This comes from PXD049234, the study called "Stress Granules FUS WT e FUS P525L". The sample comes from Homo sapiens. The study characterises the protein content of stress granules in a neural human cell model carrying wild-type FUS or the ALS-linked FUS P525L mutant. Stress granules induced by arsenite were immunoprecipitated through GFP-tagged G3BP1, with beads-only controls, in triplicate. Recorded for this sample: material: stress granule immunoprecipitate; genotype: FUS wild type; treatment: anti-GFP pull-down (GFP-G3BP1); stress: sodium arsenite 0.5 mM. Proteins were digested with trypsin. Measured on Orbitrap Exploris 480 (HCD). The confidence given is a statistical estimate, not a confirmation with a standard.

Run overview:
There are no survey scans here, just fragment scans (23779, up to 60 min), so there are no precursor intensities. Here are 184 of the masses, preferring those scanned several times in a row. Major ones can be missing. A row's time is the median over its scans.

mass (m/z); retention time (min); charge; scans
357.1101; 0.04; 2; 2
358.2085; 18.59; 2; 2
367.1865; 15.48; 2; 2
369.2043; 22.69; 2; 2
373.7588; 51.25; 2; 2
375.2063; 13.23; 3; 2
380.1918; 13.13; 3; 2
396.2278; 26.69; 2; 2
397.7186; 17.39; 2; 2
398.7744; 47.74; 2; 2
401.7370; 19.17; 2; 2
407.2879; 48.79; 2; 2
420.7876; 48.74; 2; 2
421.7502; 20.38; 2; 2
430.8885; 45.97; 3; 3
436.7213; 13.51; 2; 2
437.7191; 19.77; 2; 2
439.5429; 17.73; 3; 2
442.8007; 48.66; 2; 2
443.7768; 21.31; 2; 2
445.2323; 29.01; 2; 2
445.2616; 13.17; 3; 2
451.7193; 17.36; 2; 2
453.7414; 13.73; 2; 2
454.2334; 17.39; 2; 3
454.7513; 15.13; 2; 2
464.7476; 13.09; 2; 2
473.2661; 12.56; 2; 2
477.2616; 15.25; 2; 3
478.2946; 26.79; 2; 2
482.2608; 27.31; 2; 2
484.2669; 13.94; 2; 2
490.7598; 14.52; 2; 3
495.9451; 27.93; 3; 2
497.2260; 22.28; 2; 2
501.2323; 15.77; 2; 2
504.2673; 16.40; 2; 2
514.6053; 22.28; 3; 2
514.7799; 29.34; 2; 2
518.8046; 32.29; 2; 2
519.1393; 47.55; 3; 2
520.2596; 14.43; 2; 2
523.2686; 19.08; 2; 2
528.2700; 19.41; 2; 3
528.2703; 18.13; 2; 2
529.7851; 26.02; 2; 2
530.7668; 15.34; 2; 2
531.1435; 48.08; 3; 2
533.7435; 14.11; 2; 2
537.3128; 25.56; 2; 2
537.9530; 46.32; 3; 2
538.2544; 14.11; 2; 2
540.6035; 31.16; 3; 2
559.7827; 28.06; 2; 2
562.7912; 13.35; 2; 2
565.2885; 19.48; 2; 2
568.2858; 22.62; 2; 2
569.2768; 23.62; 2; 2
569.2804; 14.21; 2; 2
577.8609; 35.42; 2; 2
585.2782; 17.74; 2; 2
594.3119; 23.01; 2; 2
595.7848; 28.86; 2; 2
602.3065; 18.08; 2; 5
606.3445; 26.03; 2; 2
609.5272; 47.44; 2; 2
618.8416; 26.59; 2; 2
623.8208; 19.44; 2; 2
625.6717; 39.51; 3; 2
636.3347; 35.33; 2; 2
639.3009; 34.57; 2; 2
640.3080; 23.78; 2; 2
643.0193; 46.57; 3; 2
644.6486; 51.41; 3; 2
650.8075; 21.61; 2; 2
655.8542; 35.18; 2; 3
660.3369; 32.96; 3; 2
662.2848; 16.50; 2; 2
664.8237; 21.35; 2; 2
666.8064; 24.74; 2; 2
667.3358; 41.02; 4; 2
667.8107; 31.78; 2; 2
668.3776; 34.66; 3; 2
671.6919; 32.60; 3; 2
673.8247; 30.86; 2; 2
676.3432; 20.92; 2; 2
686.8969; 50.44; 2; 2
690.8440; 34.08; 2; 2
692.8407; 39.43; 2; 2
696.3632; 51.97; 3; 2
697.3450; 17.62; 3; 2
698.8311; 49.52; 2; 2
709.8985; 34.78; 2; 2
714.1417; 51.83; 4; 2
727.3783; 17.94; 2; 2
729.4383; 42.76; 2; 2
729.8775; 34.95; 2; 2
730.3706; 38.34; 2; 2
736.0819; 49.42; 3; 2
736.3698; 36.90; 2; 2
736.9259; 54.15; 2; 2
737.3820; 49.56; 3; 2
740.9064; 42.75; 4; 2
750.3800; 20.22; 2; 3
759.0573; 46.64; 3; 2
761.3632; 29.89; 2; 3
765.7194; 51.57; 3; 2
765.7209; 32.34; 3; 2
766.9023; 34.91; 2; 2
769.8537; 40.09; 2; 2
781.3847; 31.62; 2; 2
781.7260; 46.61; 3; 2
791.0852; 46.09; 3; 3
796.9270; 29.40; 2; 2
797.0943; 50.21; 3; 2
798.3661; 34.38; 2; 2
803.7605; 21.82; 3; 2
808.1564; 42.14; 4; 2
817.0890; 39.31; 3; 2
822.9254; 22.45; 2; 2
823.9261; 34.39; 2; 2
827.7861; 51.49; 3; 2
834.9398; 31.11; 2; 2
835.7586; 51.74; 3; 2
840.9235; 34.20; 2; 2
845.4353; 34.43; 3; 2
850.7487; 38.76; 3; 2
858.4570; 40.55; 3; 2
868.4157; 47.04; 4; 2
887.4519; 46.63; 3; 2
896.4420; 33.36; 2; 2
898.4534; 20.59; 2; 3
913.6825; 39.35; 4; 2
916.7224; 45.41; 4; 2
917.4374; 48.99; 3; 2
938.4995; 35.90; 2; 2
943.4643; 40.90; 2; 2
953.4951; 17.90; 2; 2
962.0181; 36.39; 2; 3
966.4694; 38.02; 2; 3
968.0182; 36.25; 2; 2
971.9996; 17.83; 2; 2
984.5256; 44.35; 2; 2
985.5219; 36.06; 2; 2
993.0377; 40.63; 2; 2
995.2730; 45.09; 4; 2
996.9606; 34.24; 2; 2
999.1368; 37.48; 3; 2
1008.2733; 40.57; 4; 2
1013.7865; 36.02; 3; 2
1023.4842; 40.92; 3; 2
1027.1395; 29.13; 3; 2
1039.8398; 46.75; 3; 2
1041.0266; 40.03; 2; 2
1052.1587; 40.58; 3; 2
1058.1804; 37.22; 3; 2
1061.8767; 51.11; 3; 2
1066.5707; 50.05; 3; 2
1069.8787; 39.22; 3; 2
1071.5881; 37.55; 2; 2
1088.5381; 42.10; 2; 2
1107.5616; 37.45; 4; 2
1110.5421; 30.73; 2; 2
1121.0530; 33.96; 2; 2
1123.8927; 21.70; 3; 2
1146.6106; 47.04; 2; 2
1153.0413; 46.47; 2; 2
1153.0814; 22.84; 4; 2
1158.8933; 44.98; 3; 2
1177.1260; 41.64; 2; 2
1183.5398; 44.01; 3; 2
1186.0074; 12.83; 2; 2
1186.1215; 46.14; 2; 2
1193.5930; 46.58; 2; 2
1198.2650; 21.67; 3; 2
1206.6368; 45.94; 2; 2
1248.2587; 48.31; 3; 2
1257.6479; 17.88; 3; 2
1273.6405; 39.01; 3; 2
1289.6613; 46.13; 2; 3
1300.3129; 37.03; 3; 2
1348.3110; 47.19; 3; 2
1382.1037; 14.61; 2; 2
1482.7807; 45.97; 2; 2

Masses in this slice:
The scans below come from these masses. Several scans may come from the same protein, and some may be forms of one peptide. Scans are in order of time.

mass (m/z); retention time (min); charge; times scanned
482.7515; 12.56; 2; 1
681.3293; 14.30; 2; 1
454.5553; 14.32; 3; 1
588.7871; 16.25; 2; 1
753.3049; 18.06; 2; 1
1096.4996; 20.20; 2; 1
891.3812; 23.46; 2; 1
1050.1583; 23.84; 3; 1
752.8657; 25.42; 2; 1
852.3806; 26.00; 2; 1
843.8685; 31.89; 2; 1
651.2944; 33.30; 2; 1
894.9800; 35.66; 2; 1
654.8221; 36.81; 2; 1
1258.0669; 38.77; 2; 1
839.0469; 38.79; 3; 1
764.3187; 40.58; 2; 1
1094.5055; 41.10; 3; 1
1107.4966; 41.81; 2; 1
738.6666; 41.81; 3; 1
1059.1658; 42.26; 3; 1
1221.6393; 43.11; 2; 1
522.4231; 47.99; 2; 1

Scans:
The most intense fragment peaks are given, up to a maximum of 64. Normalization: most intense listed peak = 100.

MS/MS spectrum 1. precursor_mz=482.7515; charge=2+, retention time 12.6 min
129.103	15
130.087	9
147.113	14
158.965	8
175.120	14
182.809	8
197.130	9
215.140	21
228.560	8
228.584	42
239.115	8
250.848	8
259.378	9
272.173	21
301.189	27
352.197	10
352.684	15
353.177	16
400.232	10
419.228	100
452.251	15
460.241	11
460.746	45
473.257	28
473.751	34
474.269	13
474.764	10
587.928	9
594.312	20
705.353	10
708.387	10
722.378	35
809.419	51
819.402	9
Ion assignments: 175.120: y1 +R, 272.173: y2 +P, 400.232: y3 +Q, 594.312: y5 +GH, 722.378: y6 +Q, 215.140: a2, 473.751: parent-H2O 2+
Putative IDs:
1. EIQGHQPR [85%]
Protein: Spectrin beta chain, non-erythrocytic 1 (SPTBN1, Q01082)

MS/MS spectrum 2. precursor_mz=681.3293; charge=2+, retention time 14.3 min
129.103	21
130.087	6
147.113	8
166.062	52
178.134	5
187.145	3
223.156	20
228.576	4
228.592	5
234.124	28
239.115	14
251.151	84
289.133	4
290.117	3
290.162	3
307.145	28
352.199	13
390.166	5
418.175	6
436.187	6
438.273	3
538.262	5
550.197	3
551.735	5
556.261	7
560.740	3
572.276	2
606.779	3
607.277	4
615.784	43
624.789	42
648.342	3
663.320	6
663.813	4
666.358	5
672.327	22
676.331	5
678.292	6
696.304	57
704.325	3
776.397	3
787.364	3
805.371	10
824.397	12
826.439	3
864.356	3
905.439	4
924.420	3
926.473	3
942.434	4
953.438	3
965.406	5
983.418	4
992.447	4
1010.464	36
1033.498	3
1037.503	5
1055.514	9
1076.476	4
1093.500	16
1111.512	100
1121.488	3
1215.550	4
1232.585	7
Ion assignments: 147.113: y1 +K, 307.145: y2 +C[+57.0215], 436.187: y3 +E, 696.304: y5 +PY, 824.397: y6 +K, 953.438: y7 +E, 1010.464: y8 +G, 1111.512: y9 +T, 556.261: y9 2+, 624.789: y10 2+ +H, 251.151: b2 +IH, 352.199: b3 +T, 538.262: b5 +GE, 666.358: b6 +K, 926.473: b8 +PY, 1055.514: b9 +E, 1215.550: b10 +C[+57.0215], 129.103: y1-H2O, 130.087: y1-NH3, 289.133: y2-H2O, 290.117: y2-NH3, 418.175: y3-H2O, 678.292: y5-H2O, 992.447: y8-H2O, 1093.500: y9-H2O, 615.784: y10-H2O 2+, 648.342: b6-H2O, 1037.503: b9-H2O, 223.156: a2, 672.327: parent-H2O 2+, 239.115: internal HT, 390.166: internal PYE, 550.197: internal PYEC[+57.0215]
Putative IDs:
1. IHTGEKPYEC[+57.0215]K [98%]
Protein: Zinc finger protein 791 (ZNF791, Q3KP31) (or a close relative)

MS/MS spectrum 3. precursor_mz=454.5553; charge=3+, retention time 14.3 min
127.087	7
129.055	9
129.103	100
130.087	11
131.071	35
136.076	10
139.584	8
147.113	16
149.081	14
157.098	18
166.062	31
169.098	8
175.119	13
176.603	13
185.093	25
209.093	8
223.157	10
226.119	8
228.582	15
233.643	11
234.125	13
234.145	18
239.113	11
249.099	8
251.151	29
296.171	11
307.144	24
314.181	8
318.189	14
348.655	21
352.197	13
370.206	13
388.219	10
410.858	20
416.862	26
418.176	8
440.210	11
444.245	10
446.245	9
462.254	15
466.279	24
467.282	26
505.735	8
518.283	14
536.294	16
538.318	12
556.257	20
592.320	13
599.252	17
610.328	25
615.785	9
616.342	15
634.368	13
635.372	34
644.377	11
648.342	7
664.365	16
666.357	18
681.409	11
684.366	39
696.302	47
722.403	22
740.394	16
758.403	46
The same neutral mass as scan 2, in a different charge state and at about the same time. The peaks in common include scan 2's b2, b3, b6, y1, y2, y5 and y9 2+.
Ion assignments: 147.113: y1 +K, 307.144: y2 +C[+57.0215], 599.252: y4 +YE, 696.302: y5 +P, 348.655: y5 2+, 505.735: y8 2+ +GEK, 556.257: y9 2+ +T, 416.862: y10 3+ +H, 251.151: b2 +IH, 352.197: b3 +T, 176.603: b3 2+, 666.357: b6 +GEK, 129.103: y1-H2O, 130.087: y1-NH3, 418.176: y3-H2O, 615.785: y10-H2O 2+, 648.342: b6-H2O, 223.157: a2, 136.076: immonium Y
Putative IDs:
1. IHTGEKPYEC[+57.0215]K [95%]
Protein: Zinc finger protein 791 (ZNF791, Q3KP31) (or a close relative)

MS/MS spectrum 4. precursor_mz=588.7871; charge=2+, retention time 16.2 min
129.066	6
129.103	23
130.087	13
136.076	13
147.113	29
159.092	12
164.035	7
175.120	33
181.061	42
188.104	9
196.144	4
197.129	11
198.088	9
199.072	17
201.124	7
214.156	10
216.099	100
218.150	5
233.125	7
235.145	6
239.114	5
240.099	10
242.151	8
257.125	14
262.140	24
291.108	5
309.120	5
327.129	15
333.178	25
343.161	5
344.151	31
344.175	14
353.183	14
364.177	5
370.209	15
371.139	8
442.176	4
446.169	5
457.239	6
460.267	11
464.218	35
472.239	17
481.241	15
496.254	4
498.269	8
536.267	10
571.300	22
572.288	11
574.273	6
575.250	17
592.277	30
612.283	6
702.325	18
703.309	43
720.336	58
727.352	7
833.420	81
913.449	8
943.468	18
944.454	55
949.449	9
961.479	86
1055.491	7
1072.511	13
Ion assignments: 147.113: y1 +K, 262.140: y2 +D, 333.178: y3 +A, 464.218: y4 +M, 592.277: y5 +Q, 720.336: y6 +Q, 833.420: y7 +I, 961.479: y8 +Q, 481.241: y8 2+, 216.099: b2 +SQ, 457.239: b4 +QI, 129.103: y1-H2O, 130.087: y1-NH3, 575.250: y5-NH3, 702.325: y6-H2O, 703.309: y6-NH3, 943.468: y8-H2O, 944.454: y8-NH3, 472.239: y8-H2O 2+, 1072.511: y9-NH3, 536.267: y9-H2O 2+, 198.088: b2-H2O, 199.072: b2-NH3, 327.129: b3-NH3, 188.104: a2, 214.156: internal QI-CO, 242.151: internal QI, 257.125: internal QQ, 370.209: internal QQI, 446.169: internal QMAD, 498.269: internal QQIQ
Putative IDs:
1. SQQIQQMADK [99%]
Protein: Isoform 4 of Citron Rho-interacting kinase (CIT, O14578-4)

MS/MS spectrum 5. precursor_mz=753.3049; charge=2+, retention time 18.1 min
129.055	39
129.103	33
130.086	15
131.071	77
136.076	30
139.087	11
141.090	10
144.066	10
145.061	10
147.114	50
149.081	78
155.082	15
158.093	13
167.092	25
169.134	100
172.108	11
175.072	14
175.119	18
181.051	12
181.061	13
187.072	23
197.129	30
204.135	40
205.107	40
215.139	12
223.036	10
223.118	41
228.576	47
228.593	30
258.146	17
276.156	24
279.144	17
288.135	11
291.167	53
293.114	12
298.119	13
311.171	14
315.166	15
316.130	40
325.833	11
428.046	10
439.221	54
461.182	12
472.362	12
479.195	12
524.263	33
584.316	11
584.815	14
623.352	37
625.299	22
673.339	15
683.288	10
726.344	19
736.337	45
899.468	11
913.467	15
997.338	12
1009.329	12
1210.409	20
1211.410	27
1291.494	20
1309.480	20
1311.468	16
Ion assignments: -
Putative IDs: no confident match

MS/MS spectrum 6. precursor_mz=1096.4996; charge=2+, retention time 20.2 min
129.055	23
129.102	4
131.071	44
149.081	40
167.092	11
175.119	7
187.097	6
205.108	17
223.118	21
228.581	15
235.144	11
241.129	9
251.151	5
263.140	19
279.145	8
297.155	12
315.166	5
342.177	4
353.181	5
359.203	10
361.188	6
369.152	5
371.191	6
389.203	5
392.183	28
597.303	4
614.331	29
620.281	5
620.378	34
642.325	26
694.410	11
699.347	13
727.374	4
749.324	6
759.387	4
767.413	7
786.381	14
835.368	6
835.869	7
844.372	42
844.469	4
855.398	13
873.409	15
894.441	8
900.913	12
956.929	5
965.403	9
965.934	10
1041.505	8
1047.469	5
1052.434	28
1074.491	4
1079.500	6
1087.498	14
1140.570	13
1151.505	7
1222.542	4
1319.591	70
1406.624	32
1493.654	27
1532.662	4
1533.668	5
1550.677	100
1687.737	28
Ion assignments: 175.119: y1 +R, 359.203: y3 +PS, 620.281: y5 +C[+57.0215]T, 749.324: y6 +E, 965.403: y8 +SE, 1052.434: y9 +S, 1151.505: y10 +V, 1222.542: y11 +A, 1319.591: y12 +P, 1406.624: y13 +S, 1493.654: y14 +S, 1550.677: y15 +G, 1687.737: y16 +H, 844.372: y16 2+, 900.913: y17 2+ +L, 263.140: b2 +VY, 392.183: b3 +E, 642.325: b5 +LH, 699.347: b6 +G, 786.381: b7 +S, 873.409: b8 +S, 1041.505: b10 +PA, 1140.570: b11 +V, 965.934: b18 2+, 342.177: y3-NH3, 1532.662: y15-H2O, 835.368: y16-H2O 2+, 855.398: b8-H2O, 956.929: b18-H2O 2+, 235.144: a2, 614.331: a5, 1087.498: parent-H2O 2+, 251.151: internal LH, 369.152: internal HGSS, 835.869: y16-H2O 2+ M+1, 1533.668: y15-H2O M+1
Putative IDs:
1. VYELHGSSPAVSSEEC[+57.0215]TPSR [99%]
Protein: Kinesin-like protein KIF14 (KIF14, Q15058)

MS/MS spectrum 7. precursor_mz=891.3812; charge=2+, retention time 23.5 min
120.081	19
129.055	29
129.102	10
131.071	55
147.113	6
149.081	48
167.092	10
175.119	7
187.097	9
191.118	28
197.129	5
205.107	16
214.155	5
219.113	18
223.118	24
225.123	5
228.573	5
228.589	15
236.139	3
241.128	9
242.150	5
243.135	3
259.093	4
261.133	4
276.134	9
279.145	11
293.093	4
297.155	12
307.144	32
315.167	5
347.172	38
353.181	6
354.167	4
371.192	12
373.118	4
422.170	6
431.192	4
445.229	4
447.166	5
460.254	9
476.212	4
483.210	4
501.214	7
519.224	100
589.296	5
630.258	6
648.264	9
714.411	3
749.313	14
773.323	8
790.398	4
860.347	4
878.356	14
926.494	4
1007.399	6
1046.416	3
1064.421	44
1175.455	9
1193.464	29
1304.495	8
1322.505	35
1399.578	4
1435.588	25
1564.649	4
Ion assignments: 147.113: y1 +K, 307.144: y2 +C[+57.0215], 422.170: y3 +D, 519.224: y4 +P, 648.264: y5 +E, 749.313: y6 +T, 878.356: y7 +E, 1007.399: y8 +E, 1064.421: y9 +G, 1193.464: y10 +E, 1322.505: y11 +E, 1435.588: y12 +L, 219.113: b2 +AF, 347.172: b3 +Q, 460.254: b4 +L, 589.296: b5 +E, 129.102: y1-H2O, 501.214: y4-H2O, 630.258: y5-H2O, 860.347: y7-H2O, 1046.416: y9-H2O, 1175.455: y10-H2O, 1304.495: y11-H2O, 773.323: y13-H2O 2+, 191.118: a2, 214.155: internal QL-CO, 225.123: internal LE-H2O, 242.150: internal QL, 243.135: internal LE, 259.093: internal EE, 276.134: internal FQ, 353.181: internal QLE-H2O, 371.192: internal QLE, 373.118: internal PDC[+57.0215], 120.081: immonium F
Putative IDs:
1. AFQLEEGEETEPDC[+57.0215]K [99%]
Protein: Coilin (COIL, P38432)

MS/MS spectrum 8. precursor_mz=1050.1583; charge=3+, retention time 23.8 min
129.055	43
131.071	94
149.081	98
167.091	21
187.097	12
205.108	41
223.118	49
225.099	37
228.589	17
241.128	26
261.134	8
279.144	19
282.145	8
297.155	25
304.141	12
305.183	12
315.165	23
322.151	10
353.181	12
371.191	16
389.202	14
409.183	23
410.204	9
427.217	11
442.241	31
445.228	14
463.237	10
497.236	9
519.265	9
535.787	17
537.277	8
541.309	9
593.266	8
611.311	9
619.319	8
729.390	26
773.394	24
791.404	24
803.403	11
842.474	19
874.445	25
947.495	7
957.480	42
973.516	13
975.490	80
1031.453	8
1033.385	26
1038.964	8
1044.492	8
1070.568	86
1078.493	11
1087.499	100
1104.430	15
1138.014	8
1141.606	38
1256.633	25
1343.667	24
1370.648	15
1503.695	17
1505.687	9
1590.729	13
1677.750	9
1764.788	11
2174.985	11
Ion assignments: 305.183: y3 +SAK, 442.241: y4 +H, 541.309: y5 +V, 729.390: y7 +ST, 842.474: y8 +L, 973.516: y9 +M, 1070.568: y10 +P, 535.787: y10 2+, 1141.606: y11 +A, 1343.667: y13 +SD, 1503.695: y14 +C[+57.0215], 1590.729: y15 +S, 1677.750: y16 +S, 1764.788: y17 +S, 1038.964: y20 2+ +PSQ, 1087.499: y21 2+ +P, 1138.014: y22 2+ +T, 1370.648: y27 2+, 322.151: b3 +SPH, 409.183: b4 +S, 593.266: b6 +PS, 803.403: b8 +PI, 874.445: b9 +A, 975.490: b10 +T, 1256.633: b13 +PPS, 1078.493: y21-H2O 2+, 304.141: b3-H2O, 957.480: b10-H2O, 1031.453: b21-NH3 2+, 947.495: a10, 1044.492: parent-NH3 3+, 225.099: internal HS, 282.145: internal PSP, 410.204: internal PPSQ, 497.236: internal PPSQS
Putative IDs:
1. SPHSPSPIATPPSQSSSC[+57.0215]SDAPMLSTVHSAK [99%]
Protein: Bcl-2-associated transcription factor 1 (BCLAF1, Q9NYF8)

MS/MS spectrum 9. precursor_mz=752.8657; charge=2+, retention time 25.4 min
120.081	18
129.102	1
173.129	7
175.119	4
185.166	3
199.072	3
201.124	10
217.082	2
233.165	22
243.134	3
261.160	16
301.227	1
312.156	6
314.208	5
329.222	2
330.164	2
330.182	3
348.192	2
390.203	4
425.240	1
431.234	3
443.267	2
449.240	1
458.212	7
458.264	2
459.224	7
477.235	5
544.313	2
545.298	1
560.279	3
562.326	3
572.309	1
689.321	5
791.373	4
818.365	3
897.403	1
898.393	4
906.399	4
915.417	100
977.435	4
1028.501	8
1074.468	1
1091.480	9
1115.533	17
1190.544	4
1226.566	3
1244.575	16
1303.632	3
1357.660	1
Ion assignments: 175.119: y1 +R, 431.234: y3 +QQ, 560.279: y4 +E, 689.321: y5 +E, 818.365: y6 +E, 915.417: y7 +P, 458.212: y7 2+, 1028.501: y8 +L, 1115.533: y9 +S, 1244.575: y10 +E, 1357.660: y11 +L, 261.160: b2 +FL, 390.203: b3 +E, 477.235: b4 +S, 897.403: y7-H2O, 898.393: y7-NH3, 1226.566: y10-H2O, 459.224: b4-H2O, 572.309: b5-H2O, 233.165: a2, 449.240: a4, 173.129: internal SL-CO, 199.072: internal ES-H2O, 201.124: internal SL, 217.082: internal ES, 243.134: internal LE, 312.156: internal LES-H2O, 330.164: internal LES, 120.081: immonium F
Putative IDs:
1. FLESLPEEEQQR [99%]
Protein: Nucleolar transcription factor 1 (UBTF, P17480)

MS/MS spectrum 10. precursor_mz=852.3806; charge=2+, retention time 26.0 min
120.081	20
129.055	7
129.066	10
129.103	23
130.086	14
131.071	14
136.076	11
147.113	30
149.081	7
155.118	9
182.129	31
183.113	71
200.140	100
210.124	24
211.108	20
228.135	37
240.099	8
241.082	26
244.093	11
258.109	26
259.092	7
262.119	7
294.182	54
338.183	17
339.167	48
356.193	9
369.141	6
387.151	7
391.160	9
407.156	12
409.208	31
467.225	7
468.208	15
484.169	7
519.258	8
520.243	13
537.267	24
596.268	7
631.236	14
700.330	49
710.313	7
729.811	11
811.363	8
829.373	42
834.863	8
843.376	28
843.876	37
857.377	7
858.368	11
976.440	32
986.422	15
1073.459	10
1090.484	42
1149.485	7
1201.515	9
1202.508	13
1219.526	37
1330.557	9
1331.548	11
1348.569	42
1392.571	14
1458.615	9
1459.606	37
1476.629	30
Ion assignments: 147.113: y1 +K, 294.182: y2 +F, 409.208: y3 +D, 537.267: y4 +Q, 700.330: y5 +Y, 829.373: y6 +E, 976.440: y7 +F, 1090.484: y8 +N, 1219.526: y9 +E, 1348.569: y10 +E, 1476.629: y11 +Q, 228.135: b2 +QV, 356.193: b3 +Q, 129.103: y1-H2O, 130.086: y1-NH3, 519.258: y4-H2O, 520.243: y4-NH3, 811.363: y6-H2O, 1073.459: y8-NH3, 1201.515: y9-H2O, 1202.508: y9-NH3, 1330.557: y10-H2O, 1331.548: y10-NH3, 1458.615: y11-H2O, 1459.606: y11-NH3, 729.811: y11-H2O 2+, 210.124: b2-H2O, 211.108: b2-NH3, 338.183: b3-H2O, 339.167: b3-NH3, 467.225: b4-H2O, 468.208: b4-NH3, 596.268: b5-H2O, 710.313: b6-H2O, 857.377: b7-H2O, 858.368: b7-NH3, 986.422: b8-H2O, 1149.485: b9-H2O, 1392.571: b11-H2O, 200.140: a2, 843.376: parent-H2O 2+, 240.099: internal QE-H2O, 241.082: internal EE-H2O, 244.093: internal EN, 258.109: internal QE, 259.092: internal EE, 262.119: internal NF, 369.141: internal QEE-H2O, 387.151: internal QEE, 391.160: internal ENF, 407.156: internal YQD, 120.081: immonium F, 136.076: immonium Y, 843.876: parent-H2O 2+ M+1
Putative IDs:
1. QVQEENFEYQDFK [99%]
Protein: Kinesin-like protein KIF14 (KIF14, Q15058)

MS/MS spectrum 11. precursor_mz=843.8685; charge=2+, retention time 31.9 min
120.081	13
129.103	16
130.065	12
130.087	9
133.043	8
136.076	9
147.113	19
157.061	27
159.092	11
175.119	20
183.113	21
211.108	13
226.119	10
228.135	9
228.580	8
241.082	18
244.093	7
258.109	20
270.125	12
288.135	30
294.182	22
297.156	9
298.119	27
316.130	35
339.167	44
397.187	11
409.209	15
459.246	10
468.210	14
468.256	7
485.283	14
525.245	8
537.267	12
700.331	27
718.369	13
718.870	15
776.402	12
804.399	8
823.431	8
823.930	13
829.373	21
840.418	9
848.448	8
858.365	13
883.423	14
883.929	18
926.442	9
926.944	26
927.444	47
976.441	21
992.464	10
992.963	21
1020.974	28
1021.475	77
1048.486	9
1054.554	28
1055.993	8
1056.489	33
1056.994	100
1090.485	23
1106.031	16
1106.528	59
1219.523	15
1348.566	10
Relative to scan 10, this peptide measures about 17.02 Da lighter. Recurring here: that scan's y3, y4, y5, y6, y7, y8, y9 and y10. Moved by the same mass: scan 10's b2 to 211.108, b3 to 339.167.
Ion assignments: 147.113: y1 +K, 294.182: y2 +F, 409.209: y3 +D, 537.267: y4 +Q, 700.331: y5 +Y, 829.373: y6 +E, 976.441: y7 +F, 1090.485: y8 +N, 1219.523: y9 +E, 1348.566: y10 +E, 211.108: b2 +[-17.0265]-QV, 339.167: b3 +Q, 468.210: b4 +E, 858.365: b7 +ENF, 129.103: y1-H2O, 130.087: y1-NH3, 183.113: a2, 120.081: immonium F, 136.076: immonium Y
Putative IDs:
1. [-17.0265]-QVQEENFEYQDFK [99%]
Protein: Kinesin-like protein KIF14 (KIF14, Q15058)

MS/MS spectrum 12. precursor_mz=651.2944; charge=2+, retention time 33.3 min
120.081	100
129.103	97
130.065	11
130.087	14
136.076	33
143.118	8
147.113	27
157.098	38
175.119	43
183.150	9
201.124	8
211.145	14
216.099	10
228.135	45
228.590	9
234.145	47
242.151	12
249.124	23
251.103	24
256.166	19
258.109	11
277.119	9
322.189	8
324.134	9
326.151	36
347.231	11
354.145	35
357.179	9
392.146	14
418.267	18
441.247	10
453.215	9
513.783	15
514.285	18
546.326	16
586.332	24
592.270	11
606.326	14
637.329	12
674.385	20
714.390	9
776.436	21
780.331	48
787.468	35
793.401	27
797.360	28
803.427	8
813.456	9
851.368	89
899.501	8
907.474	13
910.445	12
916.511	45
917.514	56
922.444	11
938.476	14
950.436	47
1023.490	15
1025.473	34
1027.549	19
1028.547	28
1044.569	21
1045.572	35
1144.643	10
Ion assignments: 175.119: y1 +R, 322.189: y2 +F, 793.401: y6, 922.444: y7 +E, 1023.490: y8 +T, 453.215: y7-NH3 2+, 251.103: a2, 120.081: immonium F, 136.076: immonium Y
Putative IDs:
1. DYTEGWVEFR [99%]
Protein: Activator of basal transcription 1 (ABT1, Q9ULW3)
Likely also present: GVVQELQQAISK [z=2] - 147.113: y1, 157.098: b2, 234.145: y2, 256.166: b3, 347.231: y3, 418.267: y4, 546.326: y5, 674.385: y6, 787.468: y7, 916.511: y8, 1044.569: y9

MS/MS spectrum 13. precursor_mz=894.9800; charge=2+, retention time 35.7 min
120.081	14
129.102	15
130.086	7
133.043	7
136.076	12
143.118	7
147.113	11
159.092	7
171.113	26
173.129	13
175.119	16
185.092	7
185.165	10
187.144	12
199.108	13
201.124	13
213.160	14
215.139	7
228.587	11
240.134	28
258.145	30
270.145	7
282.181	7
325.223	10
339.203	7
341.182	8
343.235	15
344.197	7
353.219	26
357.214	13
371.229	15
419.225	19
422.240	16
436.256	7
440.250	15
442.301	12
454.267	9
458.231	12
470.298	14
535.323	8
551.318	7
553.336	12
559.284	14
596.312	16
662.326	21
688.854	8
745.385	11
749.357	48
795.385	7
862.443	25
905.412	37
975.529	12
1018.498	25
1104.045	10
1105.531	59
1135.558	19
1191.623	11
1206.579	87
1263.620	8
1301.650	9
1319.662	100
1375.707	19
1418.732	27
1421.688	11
Ion assignments: 175.119: y1 +R, 458.231: y4 +GPE, 559.284: y5 +T, 745.385: y7 +SV, 905.412: y8 +C[+57.0215], 1018.498: y9 +L, 1105.531: y10 +S, 1206.579: y11 +T, 1319.662: y12 +L, 1418.732: y13 +V, 171.113: b2 +LG, 258.145: b3 +S, 371.229: b4 +L, 470.298: b5 +V, 1301.650: y12-H2O, 240.134: b3-H2O, 353.219: b4-H2O, 143.118: a2, 343.235: a4, 442.301: a5, 173.129: internal SL-CO, 185.165: internal LV-CO, 187.144: internal LT-CO, 201.124: internal SL, 213.160: internal LV, 215.139: internal LT, 357.214: internal GSLV, 133.043: immonium C(cam)
Putative IDs:
1. LGSLVLTSLC[+57.0215]SVTGPER [99%]
Protein: Pleckstrin homology domain-containing family H member 3 (PLEKHH3, Q7Z736)

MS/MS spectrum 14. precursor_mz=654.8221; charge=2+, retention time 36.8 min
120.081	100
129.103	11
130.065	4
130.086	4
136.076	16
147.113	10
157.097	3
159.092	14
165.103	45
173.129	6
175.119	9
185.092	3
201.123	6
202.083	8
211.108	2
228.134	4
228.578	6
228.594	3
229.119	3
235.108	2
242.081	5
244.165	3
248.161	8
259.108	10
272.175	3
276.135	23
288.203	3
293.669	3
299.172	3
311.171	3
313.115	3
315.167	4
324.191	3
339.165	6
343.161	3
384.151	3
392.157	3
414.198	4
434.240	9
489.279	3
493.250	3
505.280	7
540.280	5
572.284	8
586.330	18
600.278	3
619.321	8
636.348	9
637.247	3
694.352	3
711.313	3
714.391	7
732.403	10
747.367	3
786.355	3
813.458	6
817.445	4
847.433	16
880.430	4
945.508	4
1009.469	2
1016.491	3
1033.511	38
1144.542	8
Ion assignments: 147.113: y1 +K, 248.161: y2 +T, 434.240: y3 +W, 505.280: y4 +A, 619.321: y5 +N, 732.403: y6 +L, 847.433: y7 +D, 1033.511: y8 +W, 276.135: b2 +FQ, 129.103: y1-H2O, 130.086: y1-NH3, 714.391: y6-H2O, 1016.491: y8-NH3, 572.284: y9-H2O 2+, 259.108: b2-NH3, 786.355: b6-H2O, 201.123: internal DL-CO, 228.134: internal LN, 229.119: internal DL, 299.172: internal LNA, 343.161: internal DLN, 414.198: internal DLNA, 120.081: immonium F, 159.092: immonium W
Putative IDs:
1. FQWDLNAWTK [99%]
Protein: Transcription intermediary factor 1-beta (TRIM28, Q13263)

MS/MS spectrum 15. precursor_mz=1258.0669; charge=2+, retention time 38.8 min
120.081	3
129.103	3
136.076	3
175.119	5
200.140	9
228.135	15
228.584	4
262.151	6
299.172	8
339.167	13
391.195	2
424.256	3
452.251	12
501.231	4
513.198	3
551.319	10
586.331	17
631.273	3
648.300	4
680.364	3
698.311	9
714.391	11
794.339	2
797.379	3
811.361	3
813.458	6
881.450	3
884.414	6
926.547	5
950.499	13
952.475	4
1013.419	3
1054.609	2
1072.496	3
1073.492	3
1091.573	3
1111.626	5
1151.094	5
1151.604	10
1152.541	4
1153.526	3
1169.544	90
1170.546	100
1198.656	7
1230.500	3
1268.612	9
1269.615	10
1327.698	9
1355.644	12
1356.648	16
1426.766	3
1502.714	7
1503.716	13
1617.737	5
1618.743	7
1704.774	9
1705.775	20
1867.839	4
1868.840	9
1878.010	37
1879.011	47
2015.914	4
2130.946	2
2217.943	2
Ion assignments: 175.119: y1 +R, 262.151: y2 +S, 391.195: y3 +E, 698.311: y6 +GSY, 797.379: y7 +V, 884.414: y8 +S, 1072.496: y10 +ST, 1169.544: y11 +P, 1268.612: y12 +V, 1355.644: y13 +S, 1502.714: y14 +F, 1617.737: y15 +D, 1704.774: y16 +S, 1867.839: y17 +Y, 228.135: b2 +NL, 299.172: b3 +A, 501.231: b5 +SD, 648.300: b6 +F, 811.361: b7 +Y, 1013.419: b9 +SD, 631.273: b6-NH3, 794.339: b7-NH3, 1230.500: b11-NH3, 200.140: a2, 513.198: internal SDFY, 120.081: immonium F, 136.076: immonium Y, 1073.492: y10 M+1, 1170.546: y11 M+1, 1269.615: y12 M+1, 1356.648: y13 M+1, 1503.716: y14 M+1, 1618.743: y15 M+1
Putative IDs:
1. NLASDFYSDFSVPSTSVGSYESR [99%]
Protein: Kinesin-like protein KIF14 (KIF14, Q15058)

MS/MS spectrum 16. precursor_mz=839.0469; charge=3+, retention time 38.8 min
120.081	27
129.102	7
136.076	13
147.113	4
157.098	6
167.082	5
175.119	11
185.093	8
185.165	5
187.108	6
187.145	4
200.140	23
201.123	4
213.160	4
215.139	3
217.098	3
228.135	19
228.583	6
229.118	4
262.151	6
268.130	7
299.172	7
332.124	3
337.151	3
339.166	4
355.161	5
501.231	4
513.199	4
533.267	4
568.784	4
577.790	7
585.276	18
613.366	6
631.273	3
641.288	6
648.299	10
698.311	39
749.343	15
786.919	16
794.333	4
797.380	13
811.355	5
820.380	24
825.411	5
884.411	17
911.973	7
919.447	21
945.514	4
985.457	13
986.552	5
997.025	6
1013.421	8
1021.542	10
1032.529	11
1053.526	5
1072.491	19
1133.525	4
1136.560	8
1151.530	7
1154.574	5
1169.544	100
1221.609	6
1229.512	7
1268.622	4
The same neutral mass as scan 15, at another charge and at about the same time. Recurring here: that scan's y1, y2, y6, y7, y8, y10, y11 and y12.
Ion assignments: 175.119: y1 +R, 262.151: y2 +S, 641.288: y5 +SYE, 698.311: y6 +G, 797.380: y7 +V, 884.411: y8 +S, 985.457: y9 +T, 1072.491: y10 +S, 1169.544: y11 +P, 585.276: y11 2+, 1268.622: y12 +V, 228.135: b2 +NL, 299.172: b3 +A, 501.231: b5 +SD, 648.299: b6 +F, 811.355: b7 +Y, 1013.421: b9 +SD, 1151.530: y11-H2O, 631.273: b6-NH3, 794.333: b7-NH3, 1229.512: b11-H2O, 200.140: a2, 129.102: internal VG-CO, 157.098: internal VG, 167.082: internal PS-H2O, 185.093: internal PS, 187.108: internal SV, 513.199: internal SDFY, 120.081: immonium F, 136.076: immonium Y
Putative IDs:
1. NLASDFYSDFSVPSTSVGSYESR [99%]
Protein: Kinesin-like protein KIF14 (KIF14, Q15058)

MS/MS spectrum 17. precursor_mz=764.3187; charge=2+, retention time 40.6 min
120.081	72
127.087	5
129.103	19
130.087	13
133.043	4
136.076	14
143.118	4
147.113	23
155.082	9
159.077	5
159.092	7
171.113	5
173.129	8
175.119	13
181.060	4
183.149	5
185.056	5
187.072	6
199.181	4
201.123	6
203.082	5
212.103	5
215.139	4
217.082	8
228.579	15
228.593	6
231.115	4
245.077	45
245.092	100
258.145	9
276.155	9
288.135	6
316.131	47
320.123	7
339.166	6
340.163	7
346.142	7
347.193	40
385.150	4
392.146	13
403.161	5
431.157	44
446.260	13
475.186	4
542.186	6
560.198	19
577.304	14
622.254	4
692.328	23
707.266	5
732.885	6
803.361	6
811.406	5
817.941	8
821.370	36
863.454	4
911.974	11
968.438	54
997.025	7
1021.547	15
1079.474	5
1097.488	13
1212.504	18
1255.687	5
Ion assignments: 147.113: y1 +K, 276.155: y2 +E, 347.193: y3 +A, 446.260: y4 +V, 577.304: y5 +M, 692.328: y6 +D, 821.370: y7 +E, 968.438: y8 +F, 1097.488: y9 +E, 1212.504: y10 +D, 245.092: b2 +FN[-17.0265], 316.131: b3 +A, 431.157: b4 +D, 560.198: b5 +E, 707.266: b6 +F, 129.103: y1-H2O, 130.087: y1-NH3, 258.145: y2-H2O, 803.361: y7-H2O, 1079.474: y9-H2O, 542.186: b5-H2O, 288.135: a3, 403.161: a4, 143.118: internal VA-CO, 159.077: internal AD-CO, 171.113: internal VA, 187.072: internal AD, 217.082: internal DE-CO, 231.115: internal MV, 245.077: internal DE, 346.142: internal DMV, 392.146: internal DEF, 475.186: internal EDMV, 120.081: immonium F
Putative IDs:
1. FN[-17.0265]ADEFEDMVAEK [75%]
Protein: Large ribosomal subunit protein uL16 (RPL10, P27635), if the peptide is right

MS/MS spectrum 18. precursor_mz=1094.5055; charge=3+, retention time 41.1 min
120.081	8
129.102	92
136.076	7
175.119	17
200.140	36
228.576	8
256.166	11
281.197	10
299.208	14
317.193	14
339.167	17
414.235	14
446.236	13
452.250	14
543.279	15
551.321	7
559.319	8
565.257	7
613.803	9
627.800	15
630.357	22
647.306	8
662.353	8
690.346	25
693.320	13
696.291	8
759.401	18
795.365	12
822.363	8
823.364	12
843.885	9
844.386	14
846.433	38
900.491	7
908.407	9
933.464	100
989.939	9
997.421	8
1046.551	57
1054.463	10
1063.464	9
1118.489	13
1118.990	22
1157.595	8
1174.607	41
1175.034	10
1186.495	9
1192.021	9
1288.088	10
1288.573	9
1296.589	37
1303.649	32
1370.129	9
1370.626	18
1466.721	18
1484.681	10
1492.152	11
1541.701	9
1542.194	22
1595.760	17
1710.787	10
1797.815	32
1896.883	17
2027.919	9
Ion assignments: 175.119: y1 +R, 317.193: y3 +AA, 446.236: y4 +E, 559.319: y5 +L, 630.357: y6 +A, 759.401: y7 +E, 846.433: y8 +S, 933.464: y9 +S, 1046.551: y10 +L, 1174.607: y11 +Q, 1303.649: y12 +E, 1466.721: y13 +Y, 1595.760: y14 +E, 1710.787: y15 +D, 1797.815: y16 +S, 1896.883: y17 +V, 2027.919: y18 +M, 1296.589: y23 2+, 1370.129: y24 2+ +F, 1492.152: y26 2+ +DE, 1541.701: y27 2+ +V, 200.140: b2 +AK, 299.208: b3 +V, 414.235: b4 +D, 543.279: b5 +E, 690.346: b6 +F, 900.491: b8 +PL, 627.800: b11 2+ +C[+57.0215]GH, 693.320: b12 2+ +M, 843.885: b15 2+ +VSD, 908.407: b16 2+ +E, 989.939: b17 2+ +Y, 1054.463: b18 2+ +E, 1118.489: b19 2+ +Q, 1175.034: b20 2+ +L, 1288.088: y23-NH3 2+, 281.197: b3-H2O, 662.353: a6, 565.257: internal PLC[+57.0215]GH, 696.291: internal PLC[+57.0215]GHM, 120.081: immonium F, 136.076: immonium Y, 844.386: b15 2+ M+1, 1118.990: b19 2+ M+1, 1370.626: y24 2+ M+1, 1542.194: y27 2+ M+1
Putative IDs:
1. AKVDEFPLC[+57.0215]GHMVSDEYEQLSSEALEAAR [99%]
Protein: Large ribosomal subunit protein uL16 (RPL10, P27635)

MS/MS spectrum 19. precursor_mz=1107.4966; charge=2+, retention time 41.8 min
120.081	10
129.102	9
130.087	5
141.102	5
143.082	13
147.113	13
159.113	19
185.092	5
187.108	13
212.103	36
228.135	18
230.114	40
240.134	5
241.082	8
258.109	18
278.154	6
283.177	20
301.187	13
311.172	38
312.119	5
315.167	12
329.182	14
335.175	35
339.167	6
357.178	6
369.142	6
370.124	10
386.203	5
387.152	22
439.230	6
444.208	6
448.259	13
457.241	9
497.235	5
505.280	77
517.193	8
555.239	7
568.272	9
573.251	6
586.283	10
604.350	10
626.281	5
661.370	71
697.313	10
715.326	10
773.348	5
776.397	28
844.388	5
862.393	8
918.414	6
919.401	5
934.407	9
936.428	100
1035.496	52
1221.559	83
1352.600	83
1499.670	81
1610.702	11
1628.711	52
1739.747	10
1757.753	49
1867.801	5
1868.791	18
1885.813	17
Ion assignments: 147.113: y1 +K, 278.154: y2 +M, 335.175: y3 +G, 448.259: y4 +L, 505.280: y5 +G, 604.350: y6 +V, 661.370: y7 +G, 776.397: y8 +D, 936.428: y9 +C[+57.0215], 1035.496: y10 +V, 1221.559: y12 +DA, 1352.600: y13 +M, 1499.670: y14 +F, 1628.711: y15 +E, 1757.753: y16 +E, 1885.813: y17 +Q, 143.082: b2 +AA, 230.114: b3 +S, 329.182: b4 +V, 457.241: b5 +Q, 586.283: b6 +E, 715.326: b7 +E, 862.393: b8 +F, 129.102: y1-H2O, 130.087: y1-NH3, 918.414: y9-H2O, 919.401: y9-NH3, 1610.702: y15-H2O, 1739.747: y16-H2O, 1867.801: y17-H2O, 1868.791: y17-NH3, 934.407: y17-H2O 2+, 212.103: b3-H2O, 311.172: b4-H2O, 439.230: b5-H2O, 568.272: b6-H2O, 697.313: b7-H2O, 844.388: b8-H2O, 301.187: a4, 159.113: internal SV-CO, 187.108: internal SV, 228.135: internal VQ, 258.109: internal QE, 315.167: internal SVQ, 339.167: internal VQE-H2O, 357.178: internal VQE, 369.142: internal QEE-H2O, 386.203: internal ASVQ, 387.152: internal QEE, 444.208: internal SVQE, 120.081: immonium F
Putative IDs:
1. AASVQEEFMDAVC[+57.0215]DGVGLGMK [99%]
Protein: Kinesin-like protein KIF14 (KIF14, Q15058)

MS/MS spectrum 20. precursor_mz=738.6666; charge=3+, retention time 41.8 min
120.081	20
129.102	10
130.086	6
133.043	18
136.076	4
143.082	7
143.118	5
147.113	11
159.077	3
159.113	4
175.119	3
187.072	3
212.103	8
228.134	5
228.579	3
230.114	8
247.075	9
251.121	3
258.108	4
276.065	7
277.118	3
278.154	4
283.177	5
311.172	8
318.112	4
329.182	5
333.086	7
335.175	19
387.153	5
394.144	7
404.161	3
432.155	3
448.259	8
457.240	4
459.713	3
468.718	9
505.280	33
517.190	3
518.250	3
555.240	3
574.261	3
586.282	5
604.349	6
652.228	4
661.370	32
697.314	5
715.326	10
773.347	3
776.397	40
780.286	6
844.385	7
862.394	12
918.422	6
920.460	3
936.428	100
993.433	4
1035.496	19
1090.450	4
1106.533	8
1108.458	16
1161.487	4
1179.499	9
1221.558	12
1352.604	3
Same neutral mass as scan 19, at another charge and at about the same time. Recurring here: that scan's y5, y6, y7, y8, y9, y10, y12 and y13.
Ion assignments: 147.113: y1 +K, 278.154: y2 +M, 335.175: y3 +G, 448.259: y4 +L, 505.280: y5 +G, 604.349: y6 +V, 661.370: y7 +G, 776.397: y8 +D, 936.428: y9 +C[+57.0215], 468.718: y9 2+, 1035.496: y10 +V, 518.250: y10 2+, 1106.533: y11 +A, 1221.558: y12 +D, 1352.604: y13 +M, 143.082: b2 +AA, 230.114: b3 +S, 329.182: b4 +V, 457.240: b5 +Q, 586.282: b6 +E, 715.326: b7 +E, 862.394: b8 +F, 993.433: b9 +M, 1108.458: b10 +D, 1179.499: b11 +A, 129.102: y1-H2O, 130.086: y1-NH3, 918.422: y9-H2O, 459.713: y9-H2O 2+, 212.103: b3-H2O, 311.172: b4-H2O, 697.314: b7-H2O, 844.385: b8-H2O, 1090.450: b10-H2O, 1161.487: b11-H2O, 159.077: internal AS, 187.072: internal DA, 228.134: internal VQ, 247.075: internal MD, 258.108: internal QE, 276.065: internal C[+57.0215]D, 277.118: internal EF, 318.112: internal MDA, 333.086: internal C[+57.0215]DG, 387.153: internal QEE, 394.144: internal FMD, 432.155: internal VC[+57.0215]DG, 120.081: immonium F, 133.043: immonium C(cam)
Putative IDs:
1. AASVQEEFMDAVC[+57.0215]DGVGLGMK [99%]
Protein: Kinesin-like protein KIF14 (KIF14, Q15058)

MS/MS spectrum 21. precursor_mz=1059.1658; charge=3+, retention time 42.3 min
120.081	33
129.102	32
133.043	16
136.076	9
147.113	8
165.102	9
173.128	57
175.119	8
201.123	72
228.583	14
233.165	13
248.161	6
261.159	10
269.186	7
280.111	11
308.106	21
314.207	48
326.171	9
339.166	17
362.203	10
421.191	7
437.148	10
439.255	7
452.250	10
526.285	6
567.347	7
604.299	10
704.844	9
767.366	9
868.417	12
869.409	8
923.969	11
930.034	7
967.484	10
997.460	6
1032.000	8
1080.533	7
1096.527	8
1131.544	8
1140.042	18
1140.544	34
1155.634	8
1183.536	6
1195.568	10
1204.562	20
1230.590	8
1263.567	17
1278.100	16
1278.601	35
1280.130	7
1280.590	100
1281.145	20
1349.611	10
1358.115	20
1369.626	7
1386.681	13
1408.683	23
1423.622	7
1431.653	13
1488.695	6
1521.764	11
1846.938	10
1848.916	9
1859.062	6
Ion assignments: 147.113: y1 +K, 248.161: y2 +T, 362.203: y3 +N, 604.299: y5 +NQ, 767.366: y6 +Y, 868.417: y7 +T, 997.460: y8 +E, 1183.536: y9 +W, 1280.590: y10 +P, 1408.683: y11 +K, 704.844: y11 2+, 1521.764: y12 +L, 1846.938: y15 +PDL, 923.969: y15 2+, 967.484: y16 2+ +S, 1032.000: y17 2+ +E, 1096.527: y18 2+ +E, 1140.042: y19 2+ +S, 1204.562: y20 2+ +E, 1278.100: y21 2+ +F, 1358.115: y22 2+ +C[+57.0215], 1431.653: y23 2+ +F, 201.123: b2 +SL, 314.207: b3 +L, 129.102: y1-H2O, 1263.567: y10-NH3, 1195.568: y20-H2O 2+, 1349.611: y22-NH3 2+, 173.128: a2, 233.165: internal LF-CO, 261.159: internal LF, 280.111: internal FC[+57.0215]-CO, 308.106: internal FC[+57.0215], 326.171: internal PDL, 421.191: internal LFC[+57.0215], 437.148: internal C[+57.0215]FE, 439.255: internal PDLL, 567.347: internal PDLLK, 120.081: immonium F, 133.043: immonium C(cam), 136.076: immonium Y, 1140.544: y19 2+ M+1, 1278.601: y21 2+ M+1
Putative IDs:
1. SLLFC[+57.0215]FESEESPDLLKPWETYNQNTK [99%]
Protein: Kinesin-like protein KIF14 (KIF14, Q15058)

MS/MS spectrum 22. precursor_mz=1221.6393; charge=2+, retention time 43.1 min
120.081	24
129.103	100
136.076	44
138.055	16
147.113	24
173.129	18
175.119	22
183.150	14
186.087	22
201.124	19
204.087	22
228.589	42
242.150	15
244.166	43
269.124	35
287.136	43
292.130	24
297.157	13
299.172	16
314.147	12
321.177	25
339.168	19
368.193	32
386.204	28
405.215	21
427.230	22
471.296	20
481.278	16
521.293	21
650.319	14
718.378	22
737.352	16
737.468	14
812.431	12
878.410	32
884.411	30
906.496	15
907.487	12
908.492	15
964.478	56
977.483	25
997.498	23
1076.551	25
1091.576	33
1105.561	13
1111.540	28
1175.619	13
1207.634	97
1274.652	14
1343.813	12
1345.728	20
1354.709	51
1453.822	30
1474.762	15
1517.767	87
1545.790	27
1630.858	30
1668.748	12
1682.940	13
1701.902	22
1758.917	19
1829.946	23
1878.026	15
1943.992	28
Ion assignments: 147.113: y1 +K, 244.166: y2 +P, 650.319: y5 +QYD, 737.352: y6 +S, 884.411: y7 +F, 997.498: y8 +I, 1207.634: y10 +PI, 1354.709: y11 +F, 1517.767: y12 +Y, 1630.858: y13 +I, 1758.917: y14 +Q, 1943.992: y16 +GQ, 186.087: b2 +AN, 287.136: b3 +T, 386.204: b4 +V, 812.431: b8, 129.103: y1-H2O, 269.124: b3-H2O, 368.193: b4-H2O, 481.278: b5-H2O, 908.492: b9-NH3, 173.129: internal TV-CO, 201.124: internal TV, 242.150: internal QI, 292.130: internal QY, 299.172: internal LGQ, 314.147: internal GQQ, 405.215: internal QIY, 427.230: internal LGQQ, 471.296: internal FPII, 120.081: immonium F, 136.076: immonium Y
Putative IDs:
1. ANTVLGQQIYFPIIFSQYDPK [99%]
Protein: Chondroitin sulfate synthase 1 (CHSY1, Q86X52)

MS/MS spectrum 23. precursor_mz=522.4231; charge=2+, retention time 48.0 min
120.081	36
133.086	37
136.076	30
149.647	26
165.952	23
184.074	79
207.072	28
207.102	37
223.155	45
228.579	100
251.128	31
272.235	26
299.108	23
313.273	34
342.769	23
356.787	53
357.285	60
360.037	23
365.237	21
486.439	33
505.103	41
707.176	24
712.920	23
Ion assignments: -
Putative IDs: unknown

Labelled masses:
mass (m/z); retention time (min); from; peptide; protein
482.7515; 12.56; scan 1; EIQGHQPR; SPTBN1
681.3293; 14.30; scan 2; IHTGEKPYEC[+57.0215]K; ZNF791 (or a close relative)
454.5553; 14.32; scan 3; IHTGEKPYEC[+57.0215]K; ZNF791 (or a close relative)
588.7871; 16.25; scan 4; SQQIQQMADK; CIT
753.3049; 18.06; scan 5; unlabelled; -
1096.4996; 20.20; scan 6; VYELHGSSPAVSSEEC[+57.0215]TPSR; KIF14
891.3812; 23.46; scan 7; AFQLEEGEETEPDC[+57.0215]K; COIL
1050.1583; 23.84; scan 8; SPHSPSPIATPPSQSSSC[+57.0215]SDAPMLSTVHSAK; BCLAF1
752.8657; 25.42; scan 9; FLESLPEEEQQR; UBTF
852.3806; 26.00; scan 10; QVQEENFEYQDFK; KIF14
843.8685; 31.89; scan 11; [-17.0265]-QVQEENFEYQDFK; KIF14
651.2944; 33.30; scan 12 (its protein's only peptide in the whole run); DYTEGWVEFR; ABT1 (rests on one peptide)
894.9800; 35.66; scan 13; LGSLVLTSLC[+57.0215]SVTGPER; PLEKHH3
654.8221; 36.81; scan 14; FQWDLNAWTK; TRIM28
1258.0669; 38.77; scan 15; NLASDFYSDFSVPSTSVGSYESR; KIF14
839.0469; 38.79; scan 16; NLASDFYSDFSVPSTSVGSYESR; KIF14
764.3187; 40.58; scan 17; FN[-17.0265]ADEFEDMVAEK (uncertain); RPL10, if the peptide is right
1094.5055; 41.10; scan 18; AKVDEFPLC[+57.0215]GHMVSDEYEQLSSEALEAAR; RPL10
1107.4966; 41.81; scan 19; AASVQEEFMDAVC[+57.0215]DGVGLGMK; KIF14
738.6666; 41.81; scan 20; AASVQEEFMDAVC[+57.0215]DGVGLGMK; KIF14
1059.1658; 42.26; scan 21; SLLFC[+57.0215]FESEESPDLLKPWETYNQNTK; KIF14
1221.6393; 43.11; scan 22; ANTVLGQQIYFPIIFSQYDPK; CHSY1
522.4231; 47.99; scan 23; unlabelled; -

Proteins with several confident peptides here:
- Scans 6, 10, 11, 15, 16, 19, 20 and 21: 5 peptides of Kinesin-like protein KIF14 (KIF14, Q15058). These scans cover residues 1406-1426, 1482-1494, 1540-1562, 1577-1602 and 1625-1644 of its 1648 residues.